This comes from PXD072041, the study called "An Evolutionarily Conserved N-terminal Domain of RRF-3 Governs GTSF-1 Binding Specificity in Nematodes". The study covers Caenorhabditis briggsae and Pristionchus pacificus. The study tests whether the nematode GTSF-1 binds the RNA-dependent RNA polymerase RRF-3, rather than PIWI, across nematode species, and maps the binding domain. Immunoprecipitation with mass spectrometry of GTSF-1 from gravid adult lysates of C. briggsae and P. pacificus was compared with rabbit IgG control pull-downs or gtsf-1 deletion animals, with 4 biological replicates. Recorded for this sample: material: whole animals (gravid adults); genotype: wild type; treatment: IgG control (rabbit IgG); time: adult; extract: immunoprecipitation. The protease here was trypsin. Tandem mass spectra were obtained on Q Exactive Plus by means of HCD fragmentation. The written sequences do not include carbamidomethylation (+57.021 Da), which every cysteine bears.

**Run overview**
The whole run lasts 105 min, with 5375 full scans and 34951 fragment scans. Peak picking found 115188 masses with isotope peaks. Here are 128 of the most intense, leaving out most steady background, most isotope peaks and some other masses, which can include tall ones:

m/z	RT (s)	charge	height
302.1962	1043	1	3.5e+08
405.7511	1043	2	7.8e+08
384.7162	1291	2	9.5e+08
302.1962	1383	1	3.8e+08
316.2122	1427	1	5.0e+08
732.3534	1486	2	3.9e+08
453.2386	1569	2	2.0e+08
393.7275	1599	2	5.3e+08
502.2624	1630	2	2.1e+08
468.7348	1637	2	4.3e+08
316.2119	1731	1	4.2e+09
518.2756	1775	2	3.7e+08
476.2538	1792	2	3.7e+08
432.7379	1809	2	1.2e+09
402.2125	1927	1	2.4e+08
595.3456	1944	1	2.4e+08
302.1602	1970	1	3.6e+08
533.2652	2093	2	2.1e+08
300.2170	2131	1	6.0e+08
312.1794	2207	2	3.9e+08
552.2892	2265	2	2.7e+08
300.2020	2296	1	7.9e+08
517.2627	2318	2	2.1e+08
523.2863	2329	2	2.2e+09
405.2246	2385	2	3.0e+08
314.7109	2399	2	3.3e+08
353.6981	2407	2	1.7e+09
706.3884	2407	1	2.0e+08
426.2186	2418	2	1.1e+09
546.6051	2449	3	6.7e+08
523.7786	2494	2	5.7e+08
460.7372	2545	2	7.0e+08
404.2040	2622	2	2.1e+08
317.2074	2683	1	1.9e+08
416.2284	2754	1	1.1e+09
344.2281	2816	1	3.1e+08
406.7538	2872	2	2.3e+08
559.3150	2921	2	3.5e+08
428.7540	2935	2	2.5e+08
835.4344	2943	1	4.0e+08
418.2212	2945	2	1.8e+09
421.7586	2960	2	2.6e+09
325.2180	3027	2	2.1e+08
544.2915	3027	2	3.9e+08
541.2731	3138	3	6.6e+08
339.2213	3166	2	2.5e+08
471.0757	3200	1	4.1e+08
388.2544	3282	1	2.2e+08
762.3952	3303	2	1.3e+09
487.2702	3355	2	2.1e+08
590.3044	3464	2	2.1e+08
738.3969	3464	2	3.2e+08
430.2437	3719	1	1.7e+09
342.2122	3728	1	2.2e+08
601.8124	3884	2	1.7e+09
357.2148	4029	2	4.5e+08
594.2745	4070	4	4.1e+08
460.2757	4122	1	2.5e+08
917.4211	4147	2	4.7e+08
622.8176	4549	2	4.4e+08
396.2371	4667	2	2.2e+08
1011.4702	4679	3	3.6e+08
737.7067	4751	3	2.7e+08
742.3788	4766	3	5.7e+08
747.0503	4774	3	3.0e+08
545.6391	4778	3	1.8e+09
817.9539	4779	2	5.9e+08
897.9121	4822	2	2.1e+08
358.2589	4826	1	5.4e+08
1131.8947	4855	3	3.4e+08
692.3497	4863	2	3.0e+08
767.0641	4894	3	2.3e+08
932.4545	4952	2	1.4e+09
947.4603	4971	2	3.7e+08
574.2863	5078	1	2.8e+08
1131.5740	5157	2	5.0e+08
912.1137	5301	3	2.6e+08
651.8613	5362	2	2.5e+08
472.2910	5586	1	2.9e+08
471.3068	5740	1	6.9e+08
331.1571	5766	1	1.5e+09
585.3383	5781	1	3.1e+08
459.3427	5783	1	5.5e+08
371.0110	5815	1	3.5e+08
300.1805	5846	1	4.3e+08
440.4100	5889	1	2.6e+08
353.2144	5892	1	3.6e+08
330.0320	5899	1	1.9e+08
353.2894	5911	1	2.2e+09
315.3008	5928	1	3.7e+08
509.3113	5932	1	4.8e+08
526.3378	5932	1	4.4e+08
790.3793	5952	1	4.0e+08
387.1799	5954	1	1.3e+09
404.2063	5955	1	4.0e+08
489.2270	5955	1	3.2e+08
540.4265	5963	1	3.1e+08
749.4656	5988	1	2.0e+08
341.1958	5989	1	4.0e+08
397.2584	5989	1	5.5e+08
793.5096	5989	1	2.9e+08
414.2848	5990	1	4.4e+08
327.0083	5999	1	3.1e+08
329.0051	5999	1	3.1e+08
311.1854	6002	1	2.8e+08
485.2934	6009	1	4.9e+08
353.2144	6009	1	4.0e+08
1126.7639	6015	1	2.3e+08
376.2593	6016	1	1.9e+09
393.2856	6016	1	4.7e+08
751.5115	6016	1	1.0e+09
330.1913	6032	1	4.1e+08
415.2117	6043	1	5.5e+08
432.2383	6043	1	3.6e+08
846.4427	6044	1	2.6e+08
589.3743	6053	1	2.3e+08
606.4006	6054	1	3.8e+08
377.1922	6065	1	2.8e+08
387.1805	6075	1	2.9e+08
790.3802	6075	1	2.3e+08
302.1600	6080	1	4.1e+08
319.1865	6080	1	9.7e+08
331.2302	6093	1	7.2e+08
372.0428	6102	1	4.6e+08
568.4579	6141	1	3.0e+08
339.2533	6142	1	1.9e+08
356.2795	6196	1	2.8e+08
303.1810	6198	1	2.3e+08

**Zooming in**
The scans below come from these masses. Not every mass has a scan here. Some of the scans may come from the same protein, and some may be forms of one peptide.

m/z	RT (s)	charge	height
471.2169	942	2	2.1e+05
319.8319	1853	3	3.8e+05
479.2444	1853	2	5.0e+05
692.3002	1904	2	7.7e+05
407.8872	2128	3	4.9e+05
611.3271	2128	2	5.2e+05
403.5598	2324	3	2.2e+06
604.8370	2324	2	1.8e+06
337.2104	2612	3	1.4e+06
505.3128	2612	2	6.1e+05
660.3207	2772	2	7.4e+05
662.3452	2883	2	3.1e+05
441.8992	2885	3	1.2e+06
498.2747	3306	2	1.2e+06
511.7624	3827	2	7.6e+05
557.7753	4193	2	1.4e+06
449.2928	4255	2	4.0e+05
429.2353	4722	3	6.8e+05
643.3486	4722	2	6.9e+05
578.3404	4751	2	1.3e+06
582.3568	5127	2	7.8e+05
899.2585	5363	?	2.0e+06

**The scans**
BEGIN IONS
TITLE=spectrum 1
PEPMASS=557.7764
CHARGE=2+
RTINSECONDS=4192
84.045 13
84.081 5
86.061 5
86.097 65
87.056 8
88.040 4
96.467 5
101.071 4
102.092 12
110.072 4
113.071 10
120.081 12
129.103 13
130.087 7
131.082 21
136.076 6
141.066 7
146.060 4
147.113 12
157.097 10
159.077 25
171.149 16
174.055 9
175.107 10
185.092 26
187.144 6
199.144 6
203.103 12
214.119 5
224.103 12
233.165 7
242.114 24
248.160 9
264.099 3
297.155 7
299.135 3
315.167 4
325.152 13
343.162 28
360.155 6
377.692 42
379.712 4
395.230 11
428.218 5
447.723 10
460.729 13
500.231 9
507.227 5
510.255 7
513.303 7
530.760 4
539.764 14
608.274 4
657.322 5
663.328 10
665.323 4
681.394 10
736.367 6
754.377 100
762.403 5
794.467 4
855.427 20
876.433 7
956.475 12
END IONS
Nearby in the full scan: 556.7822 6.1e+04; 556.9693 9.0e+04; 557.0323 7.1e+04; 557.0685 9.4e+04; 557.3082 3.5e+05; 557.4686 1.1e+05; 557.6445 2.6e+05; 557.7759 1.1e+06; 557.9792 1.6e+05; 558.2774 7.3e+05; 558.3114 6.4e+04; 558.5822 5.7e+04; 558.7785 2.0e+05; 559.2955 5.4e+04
Top hit: GTTTPFDFTK, probability 99%
Interpreted peaks:
  147.113 y1
  248.160 y2
  395.230 y3
  510.255 y4
  657.322 y5
  754.377 y6
  377.692 y6^2
  855.427 y7
  428.218 y7^2
  956.475 y8
  159.077 b2
  129.103 y1-H2O
  130.087 y1-NH3
  736.367 y6-H2O
  141.066 b2-H2O
  242.114 b3-H2O
  343.162 b4-H2O
  131.082 a2
  175.107 int. TT-CO
  185.092 int. TT-H2O
  203.103 int. TT
  360.155 int. PFD
  507.227 int. PFDF
  608.274 int. PFDFT
  84.081 immonium K-NH3
  88.040 immonium D
  120.081 immonium F

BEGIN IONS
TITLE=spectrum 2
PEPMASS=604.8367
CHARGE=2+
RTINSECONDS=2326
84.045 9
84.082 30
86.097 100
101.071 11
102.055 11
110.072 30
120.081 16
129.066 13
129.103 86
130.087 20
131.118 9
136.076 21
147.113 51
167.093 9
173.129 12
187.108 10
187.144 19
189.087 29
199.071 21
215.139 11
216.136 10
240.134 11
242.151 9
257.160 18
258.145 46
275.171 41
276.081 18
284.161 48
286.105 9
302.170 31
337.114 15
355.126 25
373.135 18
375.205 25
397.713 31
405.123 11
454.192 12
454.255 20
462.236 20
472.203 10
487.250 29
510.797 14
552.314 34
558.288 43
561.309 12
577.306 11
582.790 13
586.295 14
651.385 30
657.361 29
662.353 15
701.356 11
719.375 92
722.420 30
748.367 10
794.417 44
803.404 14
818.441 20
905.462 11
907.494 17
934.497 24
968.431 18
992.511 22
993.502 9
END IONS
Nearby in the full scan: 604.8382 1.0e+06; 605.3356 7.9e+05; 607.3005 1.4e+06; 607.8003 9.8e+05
Top hit: STIIHVAPDQK, probability 99%
Interpreted peaks:
  147.113 y1
  275.171 y2
  487.250 y4
  558.288 y5
  657.361 y6
  794.417 y7
  397.713 y7^2
  907.494 y8
  454.255 y8^2
  510.797 y9^2
  189.087 b2
  302.170 b3
  552.314 b5
  651.385 b6
  722.420 b7
  934.497 b9
  129.103 y1-H2O
  130.087 y1-NH3
  257.160 y2-H2O
  258.145 y2-NH3
  284.161 b3-H2O
  187.144 int. TI-CO
  215.139 int. TI
  84.045 immonium Q-NH3
  84.082 immonium K-NH3
  86.097 immonium L/I
  101.071 immonium Q
  110.072 immonium H

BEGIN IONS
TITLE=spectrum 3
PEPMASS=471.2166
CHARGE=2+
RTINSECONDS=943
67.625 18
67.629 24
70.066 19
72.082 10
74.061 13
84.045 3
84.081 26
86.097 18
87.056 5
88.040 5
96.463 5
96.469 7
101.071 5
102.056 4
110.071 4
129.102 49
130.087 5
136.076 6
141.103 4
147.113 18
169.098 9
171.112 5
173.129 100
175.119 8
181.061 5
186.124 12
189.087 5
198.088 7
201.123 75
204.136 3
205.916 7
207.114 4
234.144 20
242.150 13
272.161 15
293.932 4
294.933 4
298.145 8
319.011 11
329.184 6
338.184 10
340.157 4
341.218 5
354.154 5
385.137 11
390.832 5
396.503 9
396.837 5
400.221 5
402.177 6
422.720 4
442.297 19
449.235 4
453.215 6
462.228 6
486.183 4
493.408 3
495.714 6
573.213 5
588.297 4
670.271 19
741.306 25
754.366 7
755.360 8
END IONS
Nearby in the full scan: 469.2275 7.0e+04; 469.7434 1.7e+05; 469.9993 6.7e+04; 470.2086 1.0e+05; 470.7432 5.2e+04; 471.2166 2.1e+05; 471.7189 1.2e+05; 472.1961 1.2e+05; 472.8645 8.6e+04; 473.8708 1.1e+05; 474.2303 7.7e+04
Top hit: not identified

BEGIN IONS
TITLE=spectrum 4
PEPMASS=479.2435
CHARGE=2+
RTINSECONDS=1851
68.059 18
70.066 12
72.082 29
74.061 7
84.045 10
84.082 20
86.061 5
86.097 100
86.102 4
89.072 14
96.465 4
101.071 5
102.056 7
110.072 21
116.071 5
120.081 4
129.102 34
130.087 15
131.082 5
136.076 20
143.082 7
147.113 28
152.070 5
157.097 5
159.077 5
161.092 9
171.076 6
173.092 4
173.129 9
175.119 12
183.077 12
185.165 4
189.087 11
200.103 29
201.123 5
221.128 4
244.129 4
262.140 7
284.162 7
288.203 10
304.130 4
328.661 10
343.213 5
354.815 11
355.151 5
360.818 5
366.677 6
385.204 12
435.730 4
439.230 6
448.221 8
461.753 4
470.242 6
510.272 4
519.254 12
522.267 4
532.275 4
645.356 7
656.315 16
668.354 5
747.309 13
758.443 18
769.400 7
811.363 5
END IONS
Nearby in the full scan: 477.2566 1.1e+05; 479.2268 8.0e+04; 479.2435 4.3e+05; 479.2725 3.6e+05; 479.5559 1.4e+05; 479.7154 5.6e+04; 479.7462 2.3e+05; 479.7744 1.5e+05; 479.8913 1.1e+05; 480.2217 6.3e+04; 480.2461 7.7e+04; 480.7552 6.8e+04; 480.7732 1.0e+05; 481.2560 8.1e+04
Top hit: STLHAWDK, probability 99%
Interpreted peaks:
  147.113 y1
  262.140 y2
  448.221 y3
  519.254 y4
  656.315 y5
  328.661 y5^2
  769.400 y6
  385.204 y6^2
  435.730 y7^2
  189.087 b2
  439.230 b4
  510.272 b5
  129.102 y1-H2O
  130.087 y1-NH3
  244.129 y2-H2O
  171.076 b2-H2O
  284.162 b3-H2O
  161.092 a2
  470.242 precursor-H2O^2
  74.061 immonium T
  84.082 immonium K-NH3
  86.097 immonium L/I
  110.072 immonium H

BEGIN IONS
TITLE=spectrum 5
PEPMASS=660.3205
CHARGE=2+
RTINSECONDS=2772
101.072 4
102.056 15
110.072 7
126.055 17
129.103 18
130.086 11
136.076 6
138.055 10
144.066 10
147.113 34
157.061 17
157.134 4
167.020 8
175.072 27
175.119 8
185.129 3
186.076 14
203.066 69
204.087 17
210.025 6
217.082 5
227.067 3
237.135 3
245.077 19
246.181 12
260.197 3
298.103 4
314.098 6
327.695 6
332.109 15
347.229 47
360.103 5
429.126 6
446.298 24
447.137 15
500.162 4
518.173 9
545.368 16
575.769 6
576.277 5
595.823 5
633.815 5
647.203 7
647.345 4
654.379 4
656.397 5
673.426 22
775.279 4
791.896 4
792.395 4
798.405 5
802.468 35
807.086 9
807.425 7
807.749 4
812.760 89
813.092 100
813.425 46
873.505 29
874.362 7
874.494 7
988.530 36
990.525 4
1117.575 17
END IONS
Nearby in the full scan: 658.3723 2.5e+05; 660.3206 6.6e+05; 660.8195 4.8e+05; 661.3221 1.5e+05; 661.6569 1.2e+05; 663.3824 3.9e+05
Top hit: SDEDAEQVVTVK, probability 99%
Interpreted peaks:
  147.113 y1
  246.181 y2
  347.229 y3
  446.298 y4
  545.368 y5
  673.426 y6
  802.468 y7
  873.505 y8
  988.530 y9
  1117.575 y10
  203.066 b2
  332.109 b3
  447.137 b4
  518.173 b5
  775.279 b7
  129.103 y1-H2O
  130.086 y1-NH3
  656.397 y6-NH3
  314.098 b3-H2O
  429.126 b4-H2O
  500.162 b5-H2O
  175.072 a2
  217.082 int. DE-CO
  227.067 int. DE-H2O
  245.077 int. DE
  360.103 int. DED
  101.072 immonium Q
  102.056 immonium E

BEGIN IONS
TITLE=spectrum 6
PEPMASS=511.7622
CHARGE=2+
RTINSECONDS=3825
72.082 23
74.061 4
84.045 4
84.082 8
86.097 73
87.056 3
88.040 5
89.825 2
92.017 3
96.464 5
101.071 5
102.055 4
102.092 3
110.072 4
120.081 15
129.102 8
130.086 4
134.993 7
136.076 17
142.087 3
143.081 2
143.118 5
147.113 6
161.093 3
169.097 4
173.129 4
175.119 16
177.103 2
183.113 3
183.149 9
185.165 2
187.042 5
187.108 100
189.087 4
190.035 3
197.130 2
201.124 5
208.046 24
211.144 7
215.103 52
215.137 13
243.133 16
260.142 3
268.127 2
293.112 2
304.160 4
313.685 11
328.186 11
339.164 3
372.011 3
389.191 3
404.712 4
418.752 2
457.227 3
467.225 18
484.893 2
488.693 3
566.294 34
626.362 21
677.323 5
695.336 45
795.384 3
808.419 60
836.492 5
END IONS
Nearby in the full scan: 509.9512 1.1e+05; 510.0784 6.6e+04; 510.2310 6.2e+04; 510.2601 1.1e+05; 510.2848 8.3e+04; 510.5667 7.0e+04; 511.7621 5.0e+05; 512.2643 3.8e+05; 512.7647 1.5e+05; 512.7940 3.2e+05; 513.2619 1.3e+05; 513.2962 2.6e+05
Top hit: DVLEVYER, probability 99%
Interpreted peaks:
  175.119 y1
  304.160 y2
  467.225 y3
  566.294 y4
  695.336 y5
  808.419 y6
  404.712 y6^2
  215.103 b2
  328.186 b3
  457.227 b4
  677.323 y5-H2O
  339.164 y5-H2O^2
  88.040 a1
  187.108 a2
  215.137 int. LE-CO
  243.133 int. LE
  293.112 int. YE
  72.082 immonium V
  84.045 immonium E-H2O
  86.097 immonium L/I
  102.055 immonium E
  136.076 immonium Y

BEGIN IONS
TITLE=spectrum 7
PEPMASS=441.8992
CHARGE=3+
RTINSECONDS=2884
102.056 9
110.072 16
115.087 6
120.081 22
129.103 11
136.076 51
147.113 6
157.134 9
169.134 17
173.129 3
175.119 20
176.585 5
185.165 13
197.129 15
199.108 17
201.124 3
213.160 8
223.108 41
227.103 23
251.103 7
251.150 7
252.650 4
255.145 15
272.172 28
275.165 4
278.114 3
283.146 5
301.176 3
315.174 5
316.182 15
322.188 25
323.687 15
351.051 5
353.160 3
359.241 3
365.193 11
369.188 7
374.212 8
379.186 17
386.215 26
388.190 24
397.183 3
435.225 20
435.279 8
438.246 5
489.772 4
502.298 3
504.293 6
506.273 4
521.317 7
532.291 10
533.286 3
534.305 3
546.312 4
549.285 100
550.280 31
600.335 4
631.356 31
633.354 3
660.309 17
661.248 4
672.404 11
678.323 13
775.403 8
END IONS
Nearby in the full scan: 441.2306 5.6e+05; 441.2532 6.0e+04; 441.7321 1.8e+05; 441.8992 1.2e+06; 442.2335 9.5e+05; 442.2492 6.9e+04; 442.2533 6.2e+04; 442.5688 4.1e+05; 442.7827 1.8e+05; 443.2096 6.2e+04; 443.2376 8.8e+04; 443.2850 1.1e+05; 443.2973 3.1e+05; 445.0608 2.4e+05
Top hit: AIHLNPEYNPR, probability 99%
Interpreted peaks:
  175.119 y1
  272.172 y2
  386.215 y3
  549.285 y4
  678.323 y5
  388.190 y6^2
  322.188 b3
  275.165 b5^2
  323.687 b6^2
  775.403 b7
  255.145 y2-NH3
  369.188 y3-NH3
  660.309 y5-H2O
  379.186 y6-H2O^2
  532.291 b5-NH3
  315.174 b6-NH3^2
  157.134 a2
  199.108 int. PE-CO
  227.103 int. PE
  251.150 int. IH
  278.114 int. YN
  365.193 int. HLN
  102.056 immonium E
  110.072 immonium H
  136.076 immonium Y

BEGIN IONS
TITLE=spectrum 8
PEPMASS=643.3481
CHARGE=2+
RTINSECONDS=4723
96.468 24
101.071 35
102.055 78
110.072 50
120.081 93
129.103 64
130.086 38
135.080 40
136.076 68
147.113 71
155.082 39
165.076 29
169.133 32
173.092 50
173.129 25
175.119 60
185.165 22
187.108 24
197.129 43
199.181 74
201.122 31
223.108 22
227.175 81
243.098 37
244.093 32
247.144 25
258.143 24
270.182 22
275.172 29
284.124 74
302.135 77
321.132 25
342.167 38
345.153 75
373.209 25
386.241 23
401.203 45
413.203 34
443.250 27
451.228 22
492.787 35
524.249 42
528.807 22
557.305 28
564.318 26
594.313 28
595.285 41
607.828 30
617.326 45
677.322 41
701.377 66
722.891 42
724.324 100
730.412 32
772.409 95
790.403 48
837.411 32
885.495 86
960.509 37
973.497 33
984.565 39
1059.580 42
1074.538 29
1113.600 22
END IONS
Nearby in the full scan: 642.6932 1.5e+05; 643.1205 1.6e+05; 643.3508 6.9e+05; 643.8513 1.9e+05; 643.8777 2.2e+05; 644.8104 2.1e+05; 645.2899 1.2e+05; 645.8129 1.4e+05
Top hit: ATEVLAHLFER, probability 99%
Interpreted peaks:
  175.119 y1
  451.228 y3
  564.318 y4
  701.377 y5
  772.409 y6
  885.495 y7
  443.250 y7^2
  984.565 y8
  492.787 y8^2
  1113.600 y9
  557.305 y9^2
  607.828 y10^2
  173.092 b2
  302.135 b3
  401.203 b4
  155.082 b2-H2O
  284.124 b3-H2O
  373.209 a4
  102.055 immonium E
  110.072 immonium H
  120.081 immonium F

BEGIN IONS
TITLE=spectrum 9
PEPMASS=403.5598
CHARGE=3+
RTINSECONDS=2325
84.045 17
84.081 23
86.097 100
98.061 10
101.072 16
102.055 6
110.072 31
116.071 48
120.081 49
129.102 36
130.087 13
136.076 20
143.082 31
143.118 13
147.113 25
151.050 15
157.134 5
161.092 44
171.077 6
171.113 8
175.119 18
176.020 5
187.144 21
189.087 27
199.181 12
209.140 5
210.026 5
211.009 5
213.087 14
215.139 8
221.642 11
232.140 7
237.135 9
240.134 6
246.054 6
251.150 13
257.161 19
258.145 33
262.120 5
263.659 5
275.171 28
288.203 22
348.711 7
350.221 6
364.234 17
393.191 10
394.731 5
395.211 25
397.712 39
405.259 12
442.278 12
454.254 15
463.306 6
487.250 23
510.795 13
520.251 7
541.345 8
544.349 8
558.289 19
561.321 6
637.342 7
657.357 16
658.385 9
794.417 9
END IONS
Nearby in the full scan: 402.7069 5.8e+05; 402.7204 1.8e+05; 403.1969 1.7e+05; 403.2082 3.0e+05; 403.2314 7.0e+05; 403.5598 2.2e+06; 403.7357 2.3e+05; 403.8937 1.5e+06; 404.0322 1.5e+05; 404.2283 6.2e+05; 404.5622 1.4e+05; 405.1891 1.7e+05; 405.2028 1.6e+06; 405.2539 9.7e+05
Same neutral mass as scan 2, in a different charge state and at about the same time. Recurring here: that scan's y2, y4, y5, y6, y7, y7^2, y8^2 and y9^2.
Top hit: STIIHVAPDQK, probability 99%
Interpreted peaks:
  147.113 y1
  275.171 y2
  487.250 y4
  558.289 y5
  657.357 y6
  794.417 y7
  397.712 y7^2
  454.254 y8^2
  510.795 y9^2
  561.321 y10^2
  189.087 b2
  129.102 y1-H2O
  130.087 y1-NH3
  257.161 y2-H2O
  258.145 y2-NH3
  171.077 b2-H2O
  161.092 a2
  143.118 int. VA-CO
  171.113 int. VA
  187.144 int. TI-CO
  209.140 int. HV-CO
  213.087 int. PD
  215.139 int. TI
  237.135 int. HV
  251.150 int. IH
  350.221 int. IHV
  364.234 int. IIH
  463.306 int. IIHV
  84.045 immonium Q-NH3
  84.081 immonium K-NH3
  86.097 immonium L/I
  101.072 immonium Q
  110.072 immonium H

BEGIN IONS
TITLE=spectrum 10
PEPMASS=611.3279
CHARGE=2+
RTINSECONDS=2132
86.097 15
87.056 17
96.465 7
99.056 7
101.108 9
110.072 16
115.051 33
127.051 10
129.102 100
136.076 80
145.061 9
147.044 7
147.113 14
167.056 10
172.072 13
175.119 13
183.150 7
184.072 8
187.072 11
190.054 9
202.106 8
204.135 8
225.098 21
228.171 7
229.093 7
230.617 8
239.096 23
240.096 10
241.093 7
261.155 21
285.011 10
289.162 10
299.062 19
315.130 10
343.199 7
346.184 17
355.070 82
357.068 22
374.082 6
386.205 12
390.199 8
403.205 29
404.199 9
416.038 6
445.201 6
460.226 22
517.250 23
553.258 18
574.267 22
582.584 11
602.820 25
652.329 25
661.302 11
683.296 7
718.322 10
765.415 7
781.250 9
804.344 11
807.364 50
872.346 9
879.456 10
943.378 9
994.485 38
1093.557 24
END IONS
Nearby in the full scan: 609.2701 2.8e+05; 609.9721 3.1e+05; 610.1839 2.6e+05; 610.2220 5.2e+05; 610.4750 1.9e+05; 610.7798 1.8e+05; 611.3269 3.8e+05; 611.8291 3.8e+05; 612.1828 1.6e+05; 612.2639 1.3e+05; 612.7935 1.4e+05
Top hit: KVDNIVYEGGK, probability 99%
Interpreted peaks:
  147.113 y1
  204.135 y2
  261.155 y3
  390.199 y4
  553.258 y5
  652.329 y6
  765.415 y7
  879.456 y8
  994.485 y9
  1093.557 y10
  228.171 b2
  343.199 b3
  129.102 y1-H2O
  101.108 a1
  602.820 precursor-NH3^2
  86.097 immonium L/I
  87.056 immonium N
  136.076 immonium Y

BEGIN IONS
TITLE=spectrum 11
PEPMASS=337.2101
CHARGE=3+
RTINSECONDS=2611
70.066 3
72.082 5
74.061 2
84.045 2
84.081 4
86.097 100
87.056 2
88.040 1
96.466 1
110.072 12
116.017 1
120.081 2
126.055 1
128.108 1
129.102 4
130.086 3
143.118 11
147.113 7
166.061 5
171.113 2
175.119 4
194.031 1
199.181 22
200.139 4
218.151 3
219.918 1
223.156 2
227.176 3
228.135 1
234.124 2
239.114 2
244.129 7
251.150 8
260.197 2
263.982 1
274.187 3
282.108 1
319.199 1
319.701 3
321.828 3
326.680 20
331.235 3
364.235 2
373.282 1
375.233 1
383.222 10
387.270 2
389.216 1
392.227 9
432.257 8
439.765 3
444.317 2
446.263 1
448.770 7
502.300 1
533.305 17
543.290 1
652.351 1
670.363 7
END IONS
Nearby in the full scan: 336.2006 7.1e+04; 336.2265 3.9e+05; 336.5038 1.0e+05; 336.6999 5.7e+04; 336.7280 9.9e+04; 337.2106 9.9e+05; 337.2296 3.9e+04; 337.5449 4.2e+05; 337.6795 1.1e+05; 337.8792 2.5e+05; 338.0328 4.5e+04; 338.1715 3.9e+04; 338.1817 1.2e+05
Top hit: LLIHTGVTR, probability 95%
Interpreted peaks:
  175.119 y1
  375.233 y3
  432.257 y4
  533.305 y5
  670.363 y6
  392.227 y7^2
  448.770 y8^2
  227.176 b2
  652.351 y6-H2O
  326.680 y6-H2O^2
  383.222 y7-H2O^2
  439.765 y8-H2O^2
  199.181 a2
  223.156 int. IH-CO
  239.114 int. HT
  251.150 int. IH
  364.235 int. LIH
  72.082 immonium V
  74.061 immonium T
  86.097 immonium L/I
  110.072 immonium H

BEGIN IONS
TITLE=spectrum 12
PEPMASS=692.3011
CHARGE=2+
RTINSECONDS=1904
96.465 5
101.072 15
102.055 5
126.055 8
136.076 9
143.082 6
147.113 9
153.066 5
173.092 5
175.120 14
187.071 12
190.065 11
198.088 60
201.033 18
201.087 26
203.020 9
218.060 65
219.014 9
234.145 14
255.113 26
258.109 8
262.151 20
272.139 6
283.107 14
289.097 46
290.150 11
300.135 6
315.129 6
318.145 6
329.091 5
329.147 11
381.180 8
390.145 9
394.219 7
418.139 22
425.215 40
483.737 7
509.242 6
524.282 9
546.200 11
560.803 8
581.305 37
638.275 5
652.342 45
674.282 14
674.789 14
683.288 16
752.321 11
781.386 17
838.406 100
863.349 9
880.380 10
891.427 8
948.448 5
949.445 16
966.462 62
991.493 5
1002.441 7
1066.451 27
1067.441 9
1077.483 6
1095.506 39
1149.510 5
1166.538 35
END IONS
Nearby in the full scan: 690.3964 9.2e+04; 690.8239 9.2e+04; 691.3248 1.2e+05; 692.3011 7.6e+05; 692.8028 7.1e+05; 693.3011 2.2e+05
Top hit: GCAEQGEAGVYSR, probability 99%
Interpreted peaks:
  175.120 y1
  262.151 y2
  425.215 y3
  524.282 y4
  581.305 y5
  652.342 y6
  781.386 y7
  838.406 y8
  966.462 y9
  483.737 y9^2
  1095.506 y10
  1166.538 y11
  218.060 b2
  289.097 b3
  418.139 b4
  546.200 b5
  948.448 y9-H2O
  949.445 y9-NH3
  1149.510 y11-NH3
  190.065 a2
  390.145 a4
  173.092 int. AE-CO
  187.071 int. GE
  201.087 int. AE
  258.109 int. EQ
  315.129 int. EQG
  329.147 int. AEQ
  101.072 immonium Q
  102.055 immonium E
  136.076 immonium Y

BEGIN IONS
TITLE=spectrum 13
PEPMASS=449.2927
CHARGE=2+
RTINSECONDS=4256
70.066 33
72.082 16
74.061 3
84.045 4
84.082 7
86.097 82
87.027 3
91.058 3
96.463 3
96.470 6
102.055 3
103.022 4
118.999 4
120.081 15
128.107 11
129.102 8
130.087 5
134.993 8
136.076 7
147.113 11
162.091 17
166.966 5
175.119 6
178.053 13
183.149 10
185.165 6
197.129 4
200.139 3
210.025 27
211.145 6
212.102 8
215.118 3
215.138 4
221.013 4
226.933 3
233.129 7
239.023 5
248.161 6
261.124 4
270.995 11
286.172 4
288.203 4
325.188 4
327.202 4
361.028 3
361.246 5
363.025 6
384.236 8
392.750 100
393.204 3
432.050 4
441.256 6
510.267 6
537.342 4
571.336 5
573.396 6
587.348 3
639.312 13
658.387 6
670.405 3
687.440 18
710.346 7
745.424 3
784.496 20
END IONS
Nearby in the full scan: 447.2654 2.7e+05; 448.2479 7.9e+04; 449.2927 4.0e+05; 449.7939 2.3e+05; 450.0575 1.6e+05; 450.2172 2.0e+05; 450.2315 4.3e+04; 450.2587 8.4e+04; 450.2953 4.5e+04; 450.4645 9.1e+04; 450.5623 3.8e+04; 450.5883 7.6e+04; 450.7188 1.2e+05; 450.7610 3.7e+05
Top hit: LPNLVLTK, probability 99%
Interpreted peaks:
  147.113 y1
  248.161 y2
  361.246 y3
  573.396 y5
  687.440 y6
  784.496 y7
  392.750 y7^2
  211.145 b2
  325.188 b3
  537.342 b5
  129.102 y1-H2O
  130.087 y1-NH3
  670.405 y6-NH3
  384.236 y7-NH3^2
  183.149 a2
  197.129 int. LT-H2O
  212.102 int. PN
  215.138 int. LT
  327.202 int. NLV
  70.066 immonium P
  72.082 immonium V
  74.061 immonium T
  84.082 immonium K-NH3
  86.097 immonium L/I

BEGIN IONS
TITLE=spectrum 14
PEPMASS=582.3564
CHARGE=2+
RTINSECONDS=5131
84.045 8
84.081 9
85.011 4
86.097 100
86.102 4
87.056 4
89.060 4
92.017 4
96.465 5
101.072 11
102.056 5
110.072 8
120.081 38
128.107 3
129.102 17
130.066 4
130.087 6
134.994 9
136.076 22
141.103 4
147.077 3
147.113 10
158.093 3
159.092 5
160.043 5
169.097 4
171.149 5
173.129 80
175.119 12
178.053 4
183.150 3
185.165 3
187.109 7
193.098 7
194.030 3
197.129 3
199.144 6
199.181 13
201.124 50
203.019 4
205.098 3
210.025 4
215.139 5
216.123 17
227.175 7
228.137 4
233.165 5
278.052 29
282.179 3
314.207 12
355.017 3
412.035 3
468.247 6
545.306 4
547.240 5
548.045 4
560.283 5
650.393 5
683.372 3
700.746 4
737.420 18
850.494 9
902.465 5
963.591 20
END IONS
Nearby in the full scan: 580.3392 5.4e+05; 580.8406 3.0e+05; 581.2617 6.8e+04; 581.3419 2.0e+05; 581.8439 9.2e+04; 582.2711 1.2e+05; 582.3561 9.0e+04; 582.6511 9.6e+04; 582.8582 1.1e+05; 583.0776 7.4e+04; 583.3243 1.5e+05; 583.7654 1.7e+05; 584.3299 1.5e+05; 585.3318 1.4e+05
Top hit: TVLLSFGSIVK, probability 80%
Interpreted peaks:
  147.113 y1
  650.393 y6
  737.420 y7
  850.494 y8
  963.591 y9
  201.124 b2
  314.207 b3
  129.102 y1-H2O
  130.087 y1-NH3
  173.129 a2
  199.181 int. LL-CO
  205.098 int. FG
  227.175 int. LL
  84.081 immonium K-NH3
  86.097 immonium L/I
  120.081 immonium F

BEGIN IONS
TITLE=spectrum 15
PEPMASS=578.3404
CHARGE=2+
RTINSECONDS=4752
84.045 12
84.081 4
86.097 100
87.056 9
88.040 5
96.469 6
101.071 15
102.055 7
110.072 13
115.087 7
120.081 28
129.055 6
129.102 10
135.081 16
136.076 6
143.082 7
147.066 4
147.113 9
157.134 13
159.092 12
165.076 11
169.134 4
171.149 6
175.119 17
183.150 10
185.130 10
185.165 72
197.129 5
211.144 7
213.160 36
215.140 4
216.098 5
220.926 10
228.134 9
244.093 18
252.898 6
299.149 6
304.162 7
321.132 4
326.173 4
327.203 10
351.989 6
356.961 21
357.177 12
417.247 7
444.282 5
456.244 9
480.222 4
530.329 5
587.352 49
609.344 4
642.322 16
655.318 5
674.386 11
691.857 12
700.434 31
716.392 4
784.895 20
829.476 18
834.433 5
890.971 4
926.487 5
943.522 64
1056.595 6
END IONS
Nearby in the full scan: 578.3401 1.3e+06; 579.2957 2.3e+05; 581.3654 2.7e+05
Top hit: VLNELGLIER, probability 99%
Interpreted peaks:
  175.119 y1
  304.162 y2
  417.247 y3
  530.329 y4
  587.352 y5
  700.434 y6
  829.476 y7
  943.522 y8
  1056.595 y9
  213.160 b2
  327.203 b3
  456.244 b4
  926.487 y8-NH3
  185.165 a2
  216.098 int. NE-CO
  228.134 int. LN
  244.093 int. NE
  357.177 int. LNE
  84.045 immonium E-H2O
  86.097 immonium L/I
  87.056 immonium N
  102.055 immonium E

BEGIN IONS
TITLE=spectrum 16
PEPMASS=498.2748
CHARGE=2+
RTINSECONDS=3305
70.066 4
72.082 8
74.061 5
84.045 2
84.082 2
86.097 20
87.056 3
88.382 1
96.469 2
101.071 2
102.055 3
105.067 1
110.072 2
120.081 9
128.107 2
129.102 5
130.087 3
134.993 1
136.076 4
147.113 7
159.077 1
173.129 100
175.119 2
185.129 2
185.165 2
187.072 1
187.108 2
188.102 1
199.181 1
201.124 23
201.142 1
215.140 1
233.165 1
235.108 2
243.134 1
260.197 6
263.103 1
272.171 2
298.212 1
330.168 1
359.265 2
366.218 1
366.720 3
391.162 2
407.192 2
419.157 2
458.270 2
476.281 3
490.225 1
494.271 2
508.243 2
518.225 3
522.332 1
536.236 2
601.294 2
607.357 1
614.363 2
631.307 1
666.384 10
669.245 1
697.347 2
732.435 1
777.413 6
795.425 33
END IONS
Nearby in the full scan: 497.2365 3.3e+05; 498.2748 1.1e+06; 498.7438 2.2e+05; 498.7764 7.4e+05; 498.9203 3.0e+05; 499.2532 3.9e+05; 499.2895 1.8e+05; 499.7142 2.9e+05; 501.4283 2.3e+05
Top hit: SIEGSYVLK, probability 99%
Interpreted peaks:
  147.113 y1
  260.197 y2
  359.265 y3
  522.332 y4
  666.384 y6
  795.425 y7
  201.124 b2
  330.168 b3
  129.102 y1-H2O
  130.087 y1-NH3
  777.413 y7-H2O
  173.129 a2
  159.077 int. EG-CO
  187.072 int. EG
  215.140 int. IE-CO
  243.134 int. IE
  407.192 int. GSYV
  72.082 immonium V
  84.045 immonium E-H2O
  84.082 immonium K-NH3
  86.097 immonium L/I
  102.055 immonium E
  136.076 immonium Y

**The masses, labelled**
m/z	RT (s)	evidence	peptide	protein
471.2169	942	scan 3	unassigned	-
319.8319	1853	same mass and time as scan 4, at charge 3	STLHAWDK	Non-lysosomal glucosylceramidase (A0A454XVJ1)
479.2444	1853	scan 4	STLHAWDK	Non-lysosomal glucosylceramidase (A0A454XVJ1)
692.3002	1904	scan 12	GCAEQGEAGVYSR	Trypsin (A0A2A6BUF6)
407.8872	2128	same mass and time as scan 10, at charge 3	KVDNIVYEGGK	Rab GDP dissociation inhibitor (A0A2A6BXK1)
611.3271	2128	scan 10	KVDNIVYEGGK	Rab GDP dissociation inhibitor (A0A2A6BXK1)
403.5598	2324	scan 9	STIIHVAPDQK	glucuronosyltransferase (A0A2A6CZ60)
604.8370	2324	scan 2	STIIHVAPDQK	glucuronosyltransferase (A0A2A6CZ60)
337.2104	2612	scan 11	LLIHTGVTR	Rab GDP dissociation inhibitor (A0A2A6BXK1)
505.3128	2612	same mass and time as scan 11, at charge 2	LLIHTGVTR	Rab GDP dissociation inhibitor (A0A2A6BXK1)
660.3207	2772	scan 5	SDEDAEQVVTVK	Trypsin (A0A2A6BUF6)
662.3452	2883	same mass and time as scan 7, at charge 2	AIHLNPEYNPR	Trypsin (A0A2A6BUF6)
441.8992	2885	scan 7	AIHLNPEYNPR	Trypsin (A0A2A6BUF6)
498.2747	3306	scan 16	SIEGSYVLK	Rab GDP dissociation inhibitor (A0A2A6BXK1)
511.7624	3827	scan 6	DVLEVYER	Rab GDP dissociation inhibitor (A0A2A6BXK1)
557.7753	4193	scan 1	GTTTPFDFTK	Rab GDP dissociation inhibitor (A0A2A6BXK1)
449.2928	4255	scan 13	LPNLVLTK	glucuronosyltransferase (A0A2A6CZ60)
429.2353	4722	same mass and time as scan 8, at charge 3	ATEVLAHLFER	Non-lysosomal glucosylceramidase (A0A454XVJ1)
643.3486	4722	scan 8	ATEVLAHLFER	Non-lysosomal glucosylceramidase (A0A454XVJ1)
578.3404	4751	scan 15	VLNELGLIER	glucuronosyltransferase (A0A2A6CZ60)
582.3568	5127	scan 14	TVLLSFGSIVK (uncertain)	glucuronosyltransferase (A0A2A6CZ60), if the peptide is right
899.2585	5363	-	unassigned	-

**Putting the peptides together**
- Scans 1, 6, 10, 11 and 16: 5 peptides of Rab GDP dissociation inhibitor (WBGene00106287, A0A2A6BXK1, Pristionchus pacificus). These scans cover residues 91-99, 105-113, 255-265 and 417-434 of its 444 residues.
- Scans 2, 9, 13 and 15: 3 peptides of glucuronosyltransferase (WBGene00113460, A0A2A6CZ60, Pristionchus pacificus). These scans cover residues 1738-1748, 1789-1798 and 2014-2021 of its 2197 residues. Scan 14 may belong here too.
- Scans 4 and 8: 2 peptides of Non-lysosomal glucosylceramidase (WBGene00272970, A0A454XVJ1, Pristionchus pacificus). These scans cover residues 147-154 and 566-576 of its 839 residues.
- Scans 5, 7 and 12: 3 peptides of Trypsin (WBGene00094739, A0A2A6BUF6, Pristionchus pacificus). These scans cover residues 87-109 and 232-244 of its 266 residues.